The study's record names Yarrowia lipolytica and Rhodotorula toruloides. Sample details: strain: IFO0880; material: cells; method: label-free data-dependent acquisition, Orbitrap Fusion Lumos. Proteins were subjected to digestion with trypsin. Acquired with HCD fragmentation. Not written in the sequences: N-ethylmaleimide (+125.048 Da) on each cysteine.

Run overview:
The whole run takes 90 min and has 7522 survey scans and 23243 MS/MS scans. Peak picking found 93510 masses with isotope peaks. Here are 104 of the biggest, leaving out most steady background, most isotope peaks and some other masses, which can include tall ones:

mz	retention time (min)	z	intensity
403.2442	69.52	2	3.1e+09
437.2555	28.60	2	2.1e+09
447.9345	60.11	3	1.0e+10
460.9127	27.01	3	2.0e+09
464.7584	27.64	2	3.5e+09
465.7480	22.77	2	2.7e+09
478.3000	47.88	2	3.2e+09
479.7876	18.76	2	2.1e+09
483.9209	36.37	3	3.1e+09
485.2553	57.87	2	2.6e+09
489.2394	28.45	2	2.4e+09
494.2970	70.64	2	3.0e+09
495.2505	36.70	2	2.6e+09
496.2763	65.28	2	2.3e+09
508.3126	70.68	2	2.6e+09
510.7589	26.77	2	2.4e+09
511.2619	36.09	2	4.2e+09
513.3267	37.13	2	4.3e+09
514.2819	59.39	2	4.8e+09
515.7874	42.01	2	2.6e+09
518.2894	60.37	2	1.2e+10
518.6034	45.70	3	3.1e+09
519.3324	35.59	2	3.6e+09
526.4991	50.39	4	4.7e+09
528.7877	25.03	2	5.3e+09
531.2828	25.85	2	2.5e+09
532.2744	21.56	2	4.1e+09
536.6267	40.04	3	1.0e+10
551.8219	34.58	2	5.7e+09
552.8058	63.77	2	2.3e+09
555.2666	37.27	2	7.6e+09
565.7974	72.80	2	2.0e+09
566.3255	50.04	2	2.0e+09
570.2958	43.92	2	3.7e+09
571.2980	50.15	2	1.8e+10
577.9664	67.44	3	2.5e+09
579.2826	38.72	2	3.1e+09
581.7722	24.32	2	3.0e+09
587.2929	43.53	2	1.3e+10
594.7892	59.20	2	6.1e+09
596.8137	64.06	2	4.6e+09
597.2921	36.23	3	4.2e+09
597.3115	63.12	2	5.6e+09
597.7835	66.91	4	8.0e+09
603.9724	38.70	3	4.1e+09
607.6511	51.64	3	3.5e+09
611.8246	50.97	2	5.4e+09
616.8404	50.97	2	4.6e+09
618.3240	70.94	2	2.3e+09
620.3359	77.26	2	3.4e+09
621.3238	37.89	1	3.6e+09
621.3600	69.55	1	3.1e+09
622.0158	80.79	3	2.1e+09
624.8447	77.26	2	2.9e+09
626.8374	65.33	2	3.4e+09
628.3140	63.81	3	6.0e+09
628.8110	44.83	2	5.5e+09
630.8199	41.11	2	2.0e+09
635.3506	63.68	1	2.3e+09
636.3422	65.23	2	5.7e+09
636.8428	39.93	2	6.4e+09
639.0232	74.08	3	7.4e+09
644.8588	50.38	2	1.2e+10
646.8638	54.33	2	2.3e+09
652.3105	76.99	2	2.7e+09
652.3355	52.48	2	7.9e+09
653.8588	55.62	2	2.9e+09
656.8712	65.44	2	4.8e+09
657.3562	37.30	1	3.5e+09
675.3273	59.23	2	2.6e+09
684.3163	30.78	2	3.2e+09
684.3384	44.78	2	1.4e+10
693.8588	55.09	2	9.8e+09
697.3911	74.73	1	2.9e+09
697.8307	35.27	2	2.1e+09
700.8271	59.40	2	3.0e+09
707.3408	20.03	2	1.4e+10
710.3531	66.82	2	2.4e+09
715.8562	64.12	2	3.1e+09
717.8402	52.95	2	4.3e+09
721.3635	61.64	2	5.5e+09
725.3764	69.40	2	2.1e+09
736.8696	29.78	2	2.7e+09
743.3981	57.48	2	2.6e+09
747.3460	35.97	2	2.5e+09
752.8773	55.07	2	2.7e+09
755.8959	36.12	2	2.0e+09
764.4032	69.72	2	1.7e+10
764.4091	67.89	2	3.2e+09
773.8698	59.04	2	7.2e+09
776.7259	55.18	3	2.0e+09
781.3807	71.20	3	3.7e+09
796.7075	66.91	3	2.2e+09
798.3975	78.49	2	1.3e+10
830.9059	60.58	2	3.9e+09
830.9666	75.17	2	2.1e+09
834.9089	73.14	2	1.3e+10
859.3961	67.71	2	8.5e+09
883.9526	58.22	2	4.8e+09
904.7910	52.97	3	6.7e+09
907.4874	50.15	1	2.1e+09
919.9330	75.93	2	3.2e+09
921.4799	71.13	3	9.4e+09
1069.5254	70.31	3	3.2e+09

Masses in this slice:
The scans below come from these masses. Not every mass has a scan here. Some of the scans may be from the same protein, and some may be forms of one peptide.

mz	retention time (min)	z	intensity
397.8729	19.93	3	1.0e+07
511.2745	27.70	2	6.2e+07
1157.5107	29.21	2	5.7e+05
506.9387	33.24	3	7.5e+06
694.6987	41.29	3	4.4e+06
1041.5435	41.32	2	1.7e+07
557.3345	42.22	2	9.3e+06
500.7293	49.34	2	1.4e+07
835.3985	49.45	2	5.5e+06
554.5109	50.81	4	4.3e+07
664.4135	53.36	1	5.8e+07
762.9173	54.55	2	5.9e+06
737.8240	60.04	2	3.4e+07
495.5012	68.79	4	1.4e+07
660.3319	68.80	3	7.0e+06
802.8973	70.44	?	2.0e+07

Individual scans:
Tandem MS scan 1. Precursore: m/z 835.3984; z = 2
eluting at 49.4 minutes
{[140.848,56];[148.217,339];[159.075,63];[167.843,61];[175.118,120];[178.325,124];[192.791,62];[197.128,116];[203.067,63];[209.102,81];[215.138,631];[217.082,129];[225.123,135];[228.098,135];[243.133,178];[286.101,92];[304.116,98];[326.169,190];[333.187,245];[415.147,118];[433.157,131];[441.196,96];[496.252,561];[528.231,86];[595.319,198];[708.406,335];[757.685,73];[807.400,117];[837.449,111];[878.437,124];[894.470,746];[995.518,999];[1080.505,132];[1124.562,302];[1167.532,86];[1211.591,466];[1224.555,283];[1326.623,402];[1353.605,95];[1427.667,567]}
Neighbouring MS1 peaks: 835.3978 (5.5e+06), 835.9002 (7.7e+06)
First choice: EITDSETGELVYGTR - 0.99
From: L-2-hydroxyglutarate dehydrogenase, mitochondrial (FGENESH: predicted gene_12.165, A0A0K3CKF0)
Ions assigned:
995.52	y9
894.47	y8
215.14	a2
1427.67	y13
496.25	y4
1211.59	y11
1326.62	y12
708.41	y6
1124.56	y10
333.19	y3
595.32	y5
326.17	b3-18
243.13	b2
225.12	b2-18
433.16	internal TDSE
217.08	internal TD
175.12	y1
837.45	y7
304.12	internal TDS
441.20	b4-18
528.23	b5-18
203.07	internal DS
159.08	internal TG

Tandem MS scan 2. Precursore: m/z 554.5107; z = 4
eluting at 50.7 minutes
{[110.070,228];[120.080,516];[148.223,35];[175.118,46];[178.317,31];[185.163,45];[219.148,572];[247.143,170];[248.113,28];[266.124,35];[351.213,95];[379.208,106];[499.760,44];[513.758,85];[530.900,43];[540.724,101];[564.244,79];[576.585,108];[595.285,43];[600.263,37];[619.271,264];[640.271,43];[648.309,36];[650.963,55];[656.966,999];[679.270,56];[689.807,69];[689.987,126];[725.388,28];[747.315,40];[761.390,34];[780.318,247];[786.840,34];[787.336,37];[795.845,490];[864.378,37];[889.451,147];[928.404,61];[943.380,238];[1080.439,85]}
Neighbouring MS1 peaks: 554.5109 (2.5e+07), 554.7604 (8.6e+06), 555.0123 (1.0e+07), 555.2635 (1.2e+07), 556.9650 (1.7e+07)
First choice: FVIGAHPDVAQHYTDEMER - 0.99
From: Hydrolase (AAT19DRAFT_9016, A0A2T0AIW2)
Ions assigned:
656.97	y17^3+
219.15	a2
120.08	imm F
795.85	y13^2+
619.27	y16^3+
780.32	y6
943.38	y7
110.07	imm H
247.14	b2
689.99	y18^3+
576.59	y14^3+
379.21	internal IGAH
540.72	y8^2+
1080.44	y8
564.24	y4
689.81	y11^2+
928.40	y16^2+
679.27	y5
175.12	y1
640.27	y10^2+
530.90	y13^3+
747.32	y12^2+
787.34	y13-17^2+
600.26	y15^3+
864.38	y14^2+
648.31	internal PDVAQH
266.12	internal QH
786.84	y13-18^2+

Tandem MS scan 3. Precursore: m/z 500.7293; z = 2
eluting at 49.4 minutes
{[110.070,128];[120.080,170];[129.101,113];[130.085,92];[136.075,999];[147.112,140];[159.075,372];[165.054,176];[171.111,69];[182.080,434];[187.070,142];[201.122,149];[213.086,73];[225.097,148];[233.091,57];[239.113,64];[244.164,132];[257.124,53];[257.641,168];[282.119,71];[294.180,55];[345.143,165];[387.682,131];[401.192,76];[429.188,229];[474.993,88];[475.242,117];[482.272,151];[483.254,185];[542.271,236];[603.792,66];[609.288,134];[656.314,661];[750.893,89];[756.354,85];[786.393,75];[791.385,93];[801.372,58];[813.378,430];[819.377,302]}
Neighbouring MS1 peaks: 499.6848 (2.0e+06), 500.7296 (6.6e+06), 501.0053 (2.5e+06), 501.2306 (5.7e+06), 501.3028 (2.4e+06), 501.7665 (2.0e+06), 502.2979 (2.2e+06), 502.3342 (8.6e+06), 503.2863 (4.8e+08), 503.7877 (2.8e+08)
First choice: SHGFINYY - 0.99
From: BY PROTMAP: gi|472587037|gb|EMS24536.1| pseudouridine synthase [Rhodosporidium toruloides NP11] (FGENESH: predicted gene_2.358, A0A0K3C8Y5)
Ions assigned:
136.08	imm Y
656.31	b6
182.08	y1
819.38	b7
542.27	b5
429.19	b4
120.08	imm F
345.14	y2
225.10	b2
110.07	imm H
791.39	a7
401.19	a4
282.12	b3
801.37	b7-18

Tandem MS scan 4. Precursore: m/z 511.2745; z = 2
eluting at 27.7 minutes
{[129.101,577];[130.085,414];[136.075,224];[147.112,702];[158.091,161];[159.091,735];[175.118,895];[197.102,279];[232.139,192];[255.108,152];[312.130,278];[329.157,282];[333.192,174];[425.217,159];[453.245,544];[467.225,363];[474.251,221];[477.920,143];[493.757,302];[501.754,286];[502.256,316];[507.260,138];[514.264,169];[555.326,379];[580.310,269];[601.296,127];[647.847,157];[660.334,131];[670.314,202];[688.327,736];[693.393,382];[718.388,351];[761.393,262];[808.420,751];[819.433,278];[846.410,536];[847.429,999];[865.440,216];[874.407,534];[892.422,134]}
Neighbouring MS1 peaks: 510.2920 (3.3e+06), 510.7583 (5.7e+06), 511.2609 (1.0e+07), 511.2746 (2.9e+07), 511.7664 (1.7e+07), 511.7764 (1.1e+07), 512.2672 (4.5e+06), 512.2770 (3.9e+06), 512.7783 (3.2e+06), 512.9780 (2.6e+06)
First choice: GRDLIYER - 0.99
From: L-2-hydroxyglutarate dehydrogenase, mitochondrial (FGENESH: predicted gene_12.165, A0A0K3CKF0)
Ions assigned:
847.43	b7
175.12	y1
808.42	y6
693.39	y5
555.33	b5
467.23	y3
718.39	b6
329.16	b3
197.10	b2-17
312.13	b3-17
819.43	a7
580.31	y4
136.08	imm Y
474.25	y7-17^2+
158.09	y1-17
425.22	b4-17

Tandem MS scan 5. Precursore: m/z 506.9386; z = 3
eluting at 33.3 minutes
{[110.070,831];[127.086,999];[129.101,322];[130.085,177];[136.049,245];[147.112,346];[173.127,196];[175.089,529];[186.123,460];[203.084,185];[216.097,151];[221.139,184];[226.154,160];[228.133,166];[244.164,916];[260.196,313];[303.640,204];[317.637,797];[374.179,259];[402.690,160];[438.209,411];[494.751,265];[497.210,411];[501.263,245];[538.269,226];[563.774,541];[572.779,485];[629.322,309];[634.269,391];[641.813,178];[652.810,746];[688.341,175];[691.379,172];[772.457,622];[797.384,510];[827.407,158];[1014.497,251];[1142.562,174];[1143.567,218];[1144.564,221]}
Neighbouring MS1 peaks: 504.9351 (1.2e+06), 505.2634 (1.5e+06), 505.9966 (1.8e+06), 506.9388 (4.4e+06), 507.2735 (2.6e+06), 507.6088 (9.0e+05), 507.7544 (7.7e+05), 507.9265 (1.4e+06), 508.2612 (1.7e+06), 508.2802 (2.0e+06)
First choice: HGTSNHLGAISSIPK - 0.99
From: BY PROTMAP: gi|472587037|gb|EMS24536.1| pseudouridine synthase [Rhodosporidium toruloides NP11] (FGENESH: predicted gene_2.358, A0A0K3C8Y5)
Ions assigned:
244.16	y2
110.07	imm H
317.64	b6^2+
772.46	y8
572.78	b12-18^2+
438.21	b9^2+
497.21	b5
634.27	b6
147.11	y1
129.10	y1-18
629.32	b13-18^2+
494.75	b10^2+
374.18	b7^2+
501.26	precursor-17^3+
538.27	b11^2+
130.09	y1-17
691.38	y14^2+
402.69	b8^2+
226.15	y2-18

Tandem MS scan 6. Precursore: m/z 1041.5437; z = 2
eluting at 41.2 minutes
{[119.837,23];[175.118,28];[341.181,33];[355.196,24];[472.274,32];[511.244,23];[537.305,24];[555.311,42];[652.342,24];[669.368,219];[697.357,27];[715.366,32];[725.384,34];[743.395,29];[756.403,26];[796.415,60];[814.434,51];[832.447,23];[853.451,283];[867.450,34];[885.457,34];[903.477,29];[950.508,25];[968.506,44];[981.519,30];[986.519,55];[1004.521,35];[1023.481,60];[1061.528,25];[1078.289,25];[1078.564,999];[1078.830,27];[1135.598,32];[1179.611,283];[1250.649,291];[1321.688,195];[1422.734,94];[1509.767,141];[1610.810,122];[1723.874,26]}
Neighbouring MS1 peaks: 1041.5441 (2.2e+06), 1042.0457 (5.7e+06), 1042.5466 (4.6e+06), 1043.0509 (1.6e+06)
First choice: VASTLTSTAATPQPSPPQTAR - 0.99
From: Methyltransferase type 11 (AAT19DRAFT_15273, A0A2T0A711)
Ions assigned:
1078.56	y10
1250.65	y12
1179.61	y11
853.45	y8
669.37	y6
1321.69	y13
1509.77	y15
1610.81	y16
1422.73	y14
986.52	b11-18
814.43	b9-18
555.31	b6-18
1004.52	b11
341.18	b4-18
472.27	b5
981.52	y9
743.40	b8-18
903.48	b10
175.12	y1
756.40	y7
1061.53	y10-17
652.34	y6-17
832.45	b9

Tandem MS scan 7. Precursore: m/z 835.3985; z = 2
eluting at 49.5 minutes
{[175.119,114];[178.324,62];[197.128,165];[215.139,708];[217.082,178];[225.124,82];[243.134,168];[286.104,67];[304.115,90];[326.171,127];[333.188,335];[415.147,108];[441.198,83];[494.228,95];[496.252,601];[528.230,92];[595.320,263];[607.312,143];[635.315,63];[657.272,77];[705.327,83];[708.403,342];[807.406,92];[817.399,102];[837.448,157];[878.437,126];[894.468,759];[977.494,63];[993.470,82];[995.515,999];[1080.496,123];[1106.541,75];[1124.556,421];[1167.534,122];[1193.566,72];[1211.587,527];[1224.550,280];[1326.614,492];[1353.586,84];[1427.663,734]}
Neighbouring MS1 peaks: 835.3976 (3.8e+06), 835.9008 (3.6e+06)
The same precursor as scan 1 and at about the same time. Shared peaks include scan 1's y6, y7, y8, y9, y10, y11, y12 and y13.
First choice: EITDSETGELVYGTR - 0.99
From: L-2-hydroxyglutarate dehydrogenase, mitochondrial (FGENESH: predicted gene_12.165, A0A0K3CKF0)
Ions assigned:
995.52	y9
894.47	y8
1427.66	y13
215.14	a2
496.25	y4
1211.59	y11
1326.61	y12
1124.56	y10
708.40	y6
333.19	y3
595.32	y5
217.08	internal TD
243.13	b2
837.45	y7
326.17	b3-18
175.12	y1
528.23	b5-18
304.12	internal TDS
441.20	b4-18
705.33	y13-18^2+
225.12	b2-18
657.27	b6-18
1106.54	y10-18
286.10	internal TDS-18

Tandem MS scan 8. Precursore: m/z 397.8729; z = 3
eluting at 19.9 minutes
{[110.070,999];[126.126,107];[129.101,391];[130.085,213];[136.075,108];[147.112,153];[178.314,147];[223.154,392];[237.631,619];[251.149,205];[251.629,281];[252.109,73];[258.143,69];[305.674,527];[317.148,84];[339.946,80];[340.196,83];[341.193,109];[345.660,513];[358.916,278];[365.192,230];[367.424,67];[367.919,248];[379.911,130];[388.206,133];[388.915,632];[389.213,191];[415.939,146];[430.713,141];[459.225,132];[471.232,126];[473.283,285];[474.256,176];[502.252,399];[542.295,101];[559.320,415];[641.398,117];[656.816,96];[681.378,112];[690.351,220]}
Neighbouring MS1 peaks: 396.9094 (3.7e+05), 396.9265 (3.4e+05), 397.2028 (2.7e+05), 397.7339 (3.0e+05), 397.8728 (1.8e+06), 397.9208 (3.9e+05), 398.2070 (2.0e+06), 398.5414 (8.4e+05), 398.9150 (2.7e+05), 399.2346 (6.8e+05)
First choice: HIGGHMGLGGQK - 0.99
From: BY PROTMAP: gi|647402411|emb|CDR48665.1| RHTO0S19e01970g1_1 [Rhodosporidium toruloides] (FGENESH: predicted gene_13.231, A0A0K3CQ03)
Ions assigned:
110.07	imm H
345.66	b7^2+
559.32	y6
502.25	b5
223.15	a2
129.10	y1-18
251.63	b5^2+
365.19	b4
690.35	y7
130.09	y1-17
251.15	b2
389.21	y4
474.26	a5
147.11	y1
430.71	b9^2+
459.23	b10^2+
471.23	y10^2+
542.30	y6-17
317.15	b6^2+
252.11	internal GGH
258.14	y2-17

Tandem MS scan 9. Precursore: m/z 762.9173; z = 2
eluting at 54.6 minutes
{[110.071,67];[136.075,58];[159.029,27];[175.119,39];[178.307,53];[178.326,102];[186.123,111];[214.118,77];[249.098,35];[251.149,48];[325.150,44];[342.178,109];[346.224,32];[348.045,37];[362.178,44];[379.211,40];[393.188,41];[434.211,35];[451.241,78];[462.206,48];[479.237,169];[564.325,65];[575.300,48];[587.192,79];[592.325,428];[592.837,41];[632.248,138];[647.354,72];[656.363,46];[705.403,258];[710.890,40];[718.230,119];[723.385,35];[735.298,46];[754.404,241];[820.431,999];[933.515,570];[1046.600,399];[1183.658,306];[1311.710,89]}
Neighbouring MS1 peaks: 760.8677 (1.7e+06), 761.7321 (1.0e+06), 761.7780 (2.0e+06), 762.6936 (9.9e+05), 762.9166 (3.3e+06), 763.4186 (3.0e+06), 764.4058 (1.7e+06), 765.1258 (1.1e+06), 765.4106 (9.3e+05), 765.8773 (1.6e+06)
First choice: NVQHLLPTIYNGR - 0.99
From: BY PROTMAP: gi|647402411|emb|CDR48665.1| RHTO0S19e01970g1_1 [Rhodosporidium toruloides] (FGENESH: predicted gene_13.231, A0A0K3CQ03)
Ions assigned:
820.43	y7
933.52	y8
592.33	b5
1046.60	y9
1183.66	y10
705.40	b6
754.40	precursor-17^2+
479.24	b4
186.12	a2
342.18	b3
1311.71	y11
451.24	a4
214.12	b2
647.35	b11^2+
110.07	imm H
564.33	a5
136.08	imm Y
575.30	b5-17
462.21	b4-17
251.15	internal HL
656.36	y11^2+
325.15	b3-17
379.21	internal QHL
175.12	y1
723.39	y6

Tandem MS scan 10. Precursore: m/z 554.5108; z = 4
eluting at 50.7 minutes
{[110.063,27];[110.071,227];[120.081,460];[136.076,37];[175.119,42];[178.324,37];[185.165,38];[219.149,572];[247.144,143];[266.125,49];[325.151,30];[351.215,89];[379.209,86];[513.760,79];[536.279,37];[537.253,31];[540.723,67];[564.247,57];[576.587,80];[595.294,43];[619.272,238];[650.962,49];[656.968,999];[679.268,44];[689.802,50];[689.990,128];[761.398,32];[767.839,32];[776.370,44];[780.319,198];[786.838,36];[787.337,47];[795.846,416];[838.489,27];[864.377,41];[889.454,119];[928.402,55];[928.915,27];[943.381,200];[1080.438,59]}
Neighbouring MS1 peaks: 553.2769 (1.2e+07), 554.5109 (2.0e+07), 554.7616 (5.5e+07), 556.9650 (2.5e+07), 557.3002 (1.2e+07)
Same precursor as scan 2 and at about the same time. Recurring here: scan 2's y11^2+, y13^2+, y14^2+, y14^3+, y16^2+, y16^3+, y17^3+ and y18^3+.
First choice: FVIGAHPDVAQHYTDEMER - 0.99
From: Hydrolase (AAT19DRAFT_9016, A0A2T0AIW2)
Ions assigned:
656.97	y17^3+
219.15	a2
120.08	imm F
795.85	y13^2+
619.27	y16^3+
110.07	imm H
943.38	y7
780.32	y6
247.14	b2
689.99	y18^3+
379.21	internal IGAH
576.59	y14^3+
540.72	y8^2+
1080.44	y8
564.25	y4
928.40	y16^2+
689.80	y11^2+
266.13	internal QH
787.34	y13-17^2+
679.27	y5
175.12	y1
864.38	y14^2+
136.08	imm Y
786.84	y13-18^2+

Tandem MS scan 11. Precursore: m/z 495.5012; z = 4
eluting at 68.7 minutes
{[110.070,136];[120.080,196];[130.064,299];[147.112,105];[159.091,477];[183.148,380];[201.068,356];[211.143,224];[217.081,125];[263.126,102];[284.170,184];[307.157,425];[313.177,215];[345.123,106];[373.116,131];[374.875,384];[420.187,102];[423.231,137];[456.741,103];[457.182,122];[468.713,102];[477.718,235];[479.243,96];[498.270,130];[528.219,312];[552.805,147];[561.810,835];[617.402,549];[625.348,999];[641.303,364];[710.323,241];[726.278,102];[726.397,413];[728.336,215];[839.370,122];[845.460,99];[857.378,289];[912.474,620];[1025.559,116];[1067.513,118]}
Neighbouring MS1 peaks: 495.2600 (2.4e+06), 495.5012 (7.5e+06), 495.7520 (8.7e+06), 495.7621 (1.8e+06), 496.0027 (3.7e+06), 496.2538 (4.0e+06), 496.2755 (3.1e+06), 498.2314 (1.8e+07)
First choice: FGHDALSEPLWTPMLHK - 0.99
From: BY PROTMAP: gi|647402411|emb|CDR48665.1| RHTO0S19e01970g1_1 [Rhodosporidium toruloides] (FGENESH: predicted gene_13.231, A0A0K3CQ03)
Ions assigned:
625.35	y5
561.81	y9^2+
912.47	y7
159.09	imm W
726.40	y6
374.88	y9^3+
183.15	internal PL-28
641.30	b6
528.22	b5
857.38	b8
710.32	b7-18
477.72	b9^2+
211.14	internal PL
313.18	y5^2+
728.34	b7
120.08	imm F
284.17	y2
552.81	y9-18^2+
110.07	imm H
498.27	internal PLWT
217.08	internal SE
839.37	b8-18
457.18	b4
1067.51	b10
1025.56	y8
147.11	y1
456.74	y7^2+
420.19	b8-18^2+
468.71	b9-18^2+
479.24	internal PMLH

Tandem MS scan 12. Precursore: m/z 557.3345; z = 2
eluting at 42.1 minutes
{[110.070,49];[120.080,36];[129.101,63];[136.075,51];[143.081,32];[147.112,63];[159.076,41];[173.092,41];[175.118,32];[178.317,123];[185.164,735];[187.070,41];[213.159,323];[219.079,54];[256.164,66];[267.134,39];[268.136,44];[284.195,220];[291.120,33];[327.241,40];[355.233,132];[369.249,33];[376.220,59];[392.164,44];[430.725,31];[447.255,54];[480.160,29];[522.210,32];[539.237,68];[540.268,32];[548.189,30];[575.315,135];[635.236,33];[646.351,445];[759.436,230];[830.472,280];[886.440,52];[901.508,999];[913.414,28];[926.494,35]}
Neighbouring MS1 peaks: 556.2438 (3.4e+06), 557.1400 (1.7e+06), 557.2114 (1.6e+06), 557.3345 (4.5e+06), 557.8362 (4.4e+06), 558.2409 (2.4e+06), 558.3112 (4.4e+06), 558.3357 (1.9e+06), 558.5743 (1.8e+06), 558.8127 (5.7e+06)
First choice: VIAALAQASAAK - 0.99
From: BY PROTMAP: gi|647402938|emb|CDR49126.1| RHTO0S23e01178g1_1 [Rhodosporidium toruloides] (FGENESH: predicted gene_1.48, A0A0K3C6B6)
Ions assigned:
901.51	y10
185.16	a2
646.35	y7
213.16	b2
830.47	y9
759.44	y8
284.20	b3
575.32	y6
355.23	b4
256.16	internal IAA
147.11	y1
129.10	y1-18
376.22	y4
447.26	y5
159.08	internal AS
327.24	a4
369.25	internal IAAL
143.08	internal AA

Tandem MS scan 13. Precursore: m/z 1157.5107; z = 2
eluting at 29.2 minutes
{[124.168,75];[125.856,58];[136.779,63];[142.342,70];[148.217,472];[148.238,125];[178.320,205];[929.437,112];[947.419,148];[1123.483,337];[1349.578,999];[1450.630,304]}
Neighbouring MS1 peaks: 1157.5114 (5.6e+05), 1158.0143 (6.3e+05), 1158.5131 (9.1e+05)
First choice: ESTASSSTLTPEPSSSTSSN[Deamidated]GNGK - 0.30 / ESTASSSTLTPEPSSSTSSNGN[Deamidated]GK - 0.25 / anything else - 0.45
Positional isomers that this scan does not fully resolve.
From: BY PROTMAP: gi|472584820|gb|EMS22395.1| protein of auxin efflux carrier family [Rhodosporidium toruloides NP11] gi|647401045|emb|CDR46984.1| RHTO0S13e04412g1_1 [Rhodosporidium toruloides] (FGENESH: predicted gene_18.68, A0A0K3CW30), if the peptide is right
Ions assigned for the first candidate:
1349.58	y14
1123.48	y12
1450.63	y15
947.42	b10-18

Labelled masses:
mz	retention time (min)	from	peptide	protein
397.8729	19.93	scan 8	HIGGHMGLGGQK	BY PROTMAP: gi|647402411|emb|CDR48665.1| RHTO0S19e01970g1_1 [Rhodosporidium toruloides] (A0A0K3CQ03)
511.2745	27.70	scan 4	GRDLIYER	L-2-hydroxyglutarate dehydrogenase, mitochondrial (A0A0K3CKF0)
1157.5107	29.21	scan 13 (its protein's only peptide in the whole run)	ESTASSSTLTPEPSSSTSSN[Deamidated]GNGK (only a guess)	BY PROTMAP: gi|472584820|gb|EMS22395.1| protein of auxin efflux carrier family [Rhodosporidium toruloides NP11] gi|647401045|emb|CDR46984.1| RHTO0S13e04412g1_1 [Rhodosporidium toruloides] (A0A0K3CW30), if the peptide is right (rests on one peptide)
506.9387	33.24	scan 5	HGTSNHLGAISSIPK	BY PROTMAP: gi|472587037|gb|EMS24536.1| pseudouridine synthase [Rhodosporidium toruloides NP11] (A0A0K3C8Y5)
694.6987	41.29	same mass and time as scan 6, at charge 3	VASTLTSTAATPQPSPPQTAR	Methyltransferase type 11 (A0A2T0A711)
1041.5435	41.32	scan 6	VASTLTSTAATPQPSPPQTAR	Methyltransferase type 11 (A0A2T0A711)
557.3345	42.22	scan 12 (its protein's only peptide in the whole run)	VIAALAQASAAK	BY PROTMAP: gi|647402938|emb|CDR49126.1| RHTO0S23e01178g1_1 [Rhodosporidium toruloides] (A0A0K3C6B6) (rests on one peptide)
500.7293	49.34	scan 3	SHGFINYY	BY PROTMAP: gi|472587037|gb|EMS24536.1| pseudouridine synthase [Rhodosporidium toruloides NP11] (A0A0K3C8Y5)
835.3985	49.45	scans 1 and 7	EITDSETGELVYGTR	L-2-hydroxyglutarate dehydrogenase, mitochondrial (A0A0K3CKF0)
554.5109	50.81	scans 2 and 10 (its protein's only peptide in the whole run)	FVIGAHPDVAQHYTDEMER	Hydrolase (A0A2T0AIW2) (rests on one peptide)
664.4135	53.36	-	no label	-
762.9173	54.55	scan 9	NVQHLLPTIYNGR	BY PROTMAP: gi|647402411|emb|CDR48665.1| RHTO0S19e01970g1_1 [Rhodosporidium toruloides] (A0A0K3CQ03)
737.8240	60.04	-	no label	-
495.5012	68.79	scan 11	FGHDALSEPLWTPMLHK	BY PROTMAP: gi|647402411|emb|CDR48665.1| RHTO0S19e01970g1_1 [Rhodosporidium toruloides] (A0A0K3CQ03)
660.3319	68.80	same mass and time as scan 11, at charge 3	FGHDALSEPLWTPMLHK	BY PROTMAP: gi|647402411|emb|CDR48665.1| RHTO0S19e01970g1_1 [Rhodosporidium toruloides] (A0A0K3CQ03)
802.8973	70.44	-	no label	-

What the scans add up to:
- Scans 1, 4 and 7: 2 peptides of L-2-hydroxyglutarate dehydrogenase, mitochondrial (FGENESH: predicted gene_12.165, A0A0K3CKF0). These scans cover residues 85-92 and 181-195 of its 447 residues.
- Scans 3 and 5: 2 peptides of BY PROTMAP: gi|472587037|gb|EMS24536.1| pseudouridine synthase [Rhodosporidium toruloides NP11] (FGENESH: predicted gene_2.358, A0A0K3C8Y5). These scans cover residues 443-450 and 528-542 of its 812 residues.
- Scans 8, 9 and 11: 3 peptides of BY PROTMAP: gi|647402411|emb|CDR48665.1| RHTO0S19e01970g1_1 [Rhodosporidium toruloides] (FGENESH: predicted gene_13.231, A0A0K3CQ03). These scans cover residues 280-291 and 723-752 of its 1080 residues.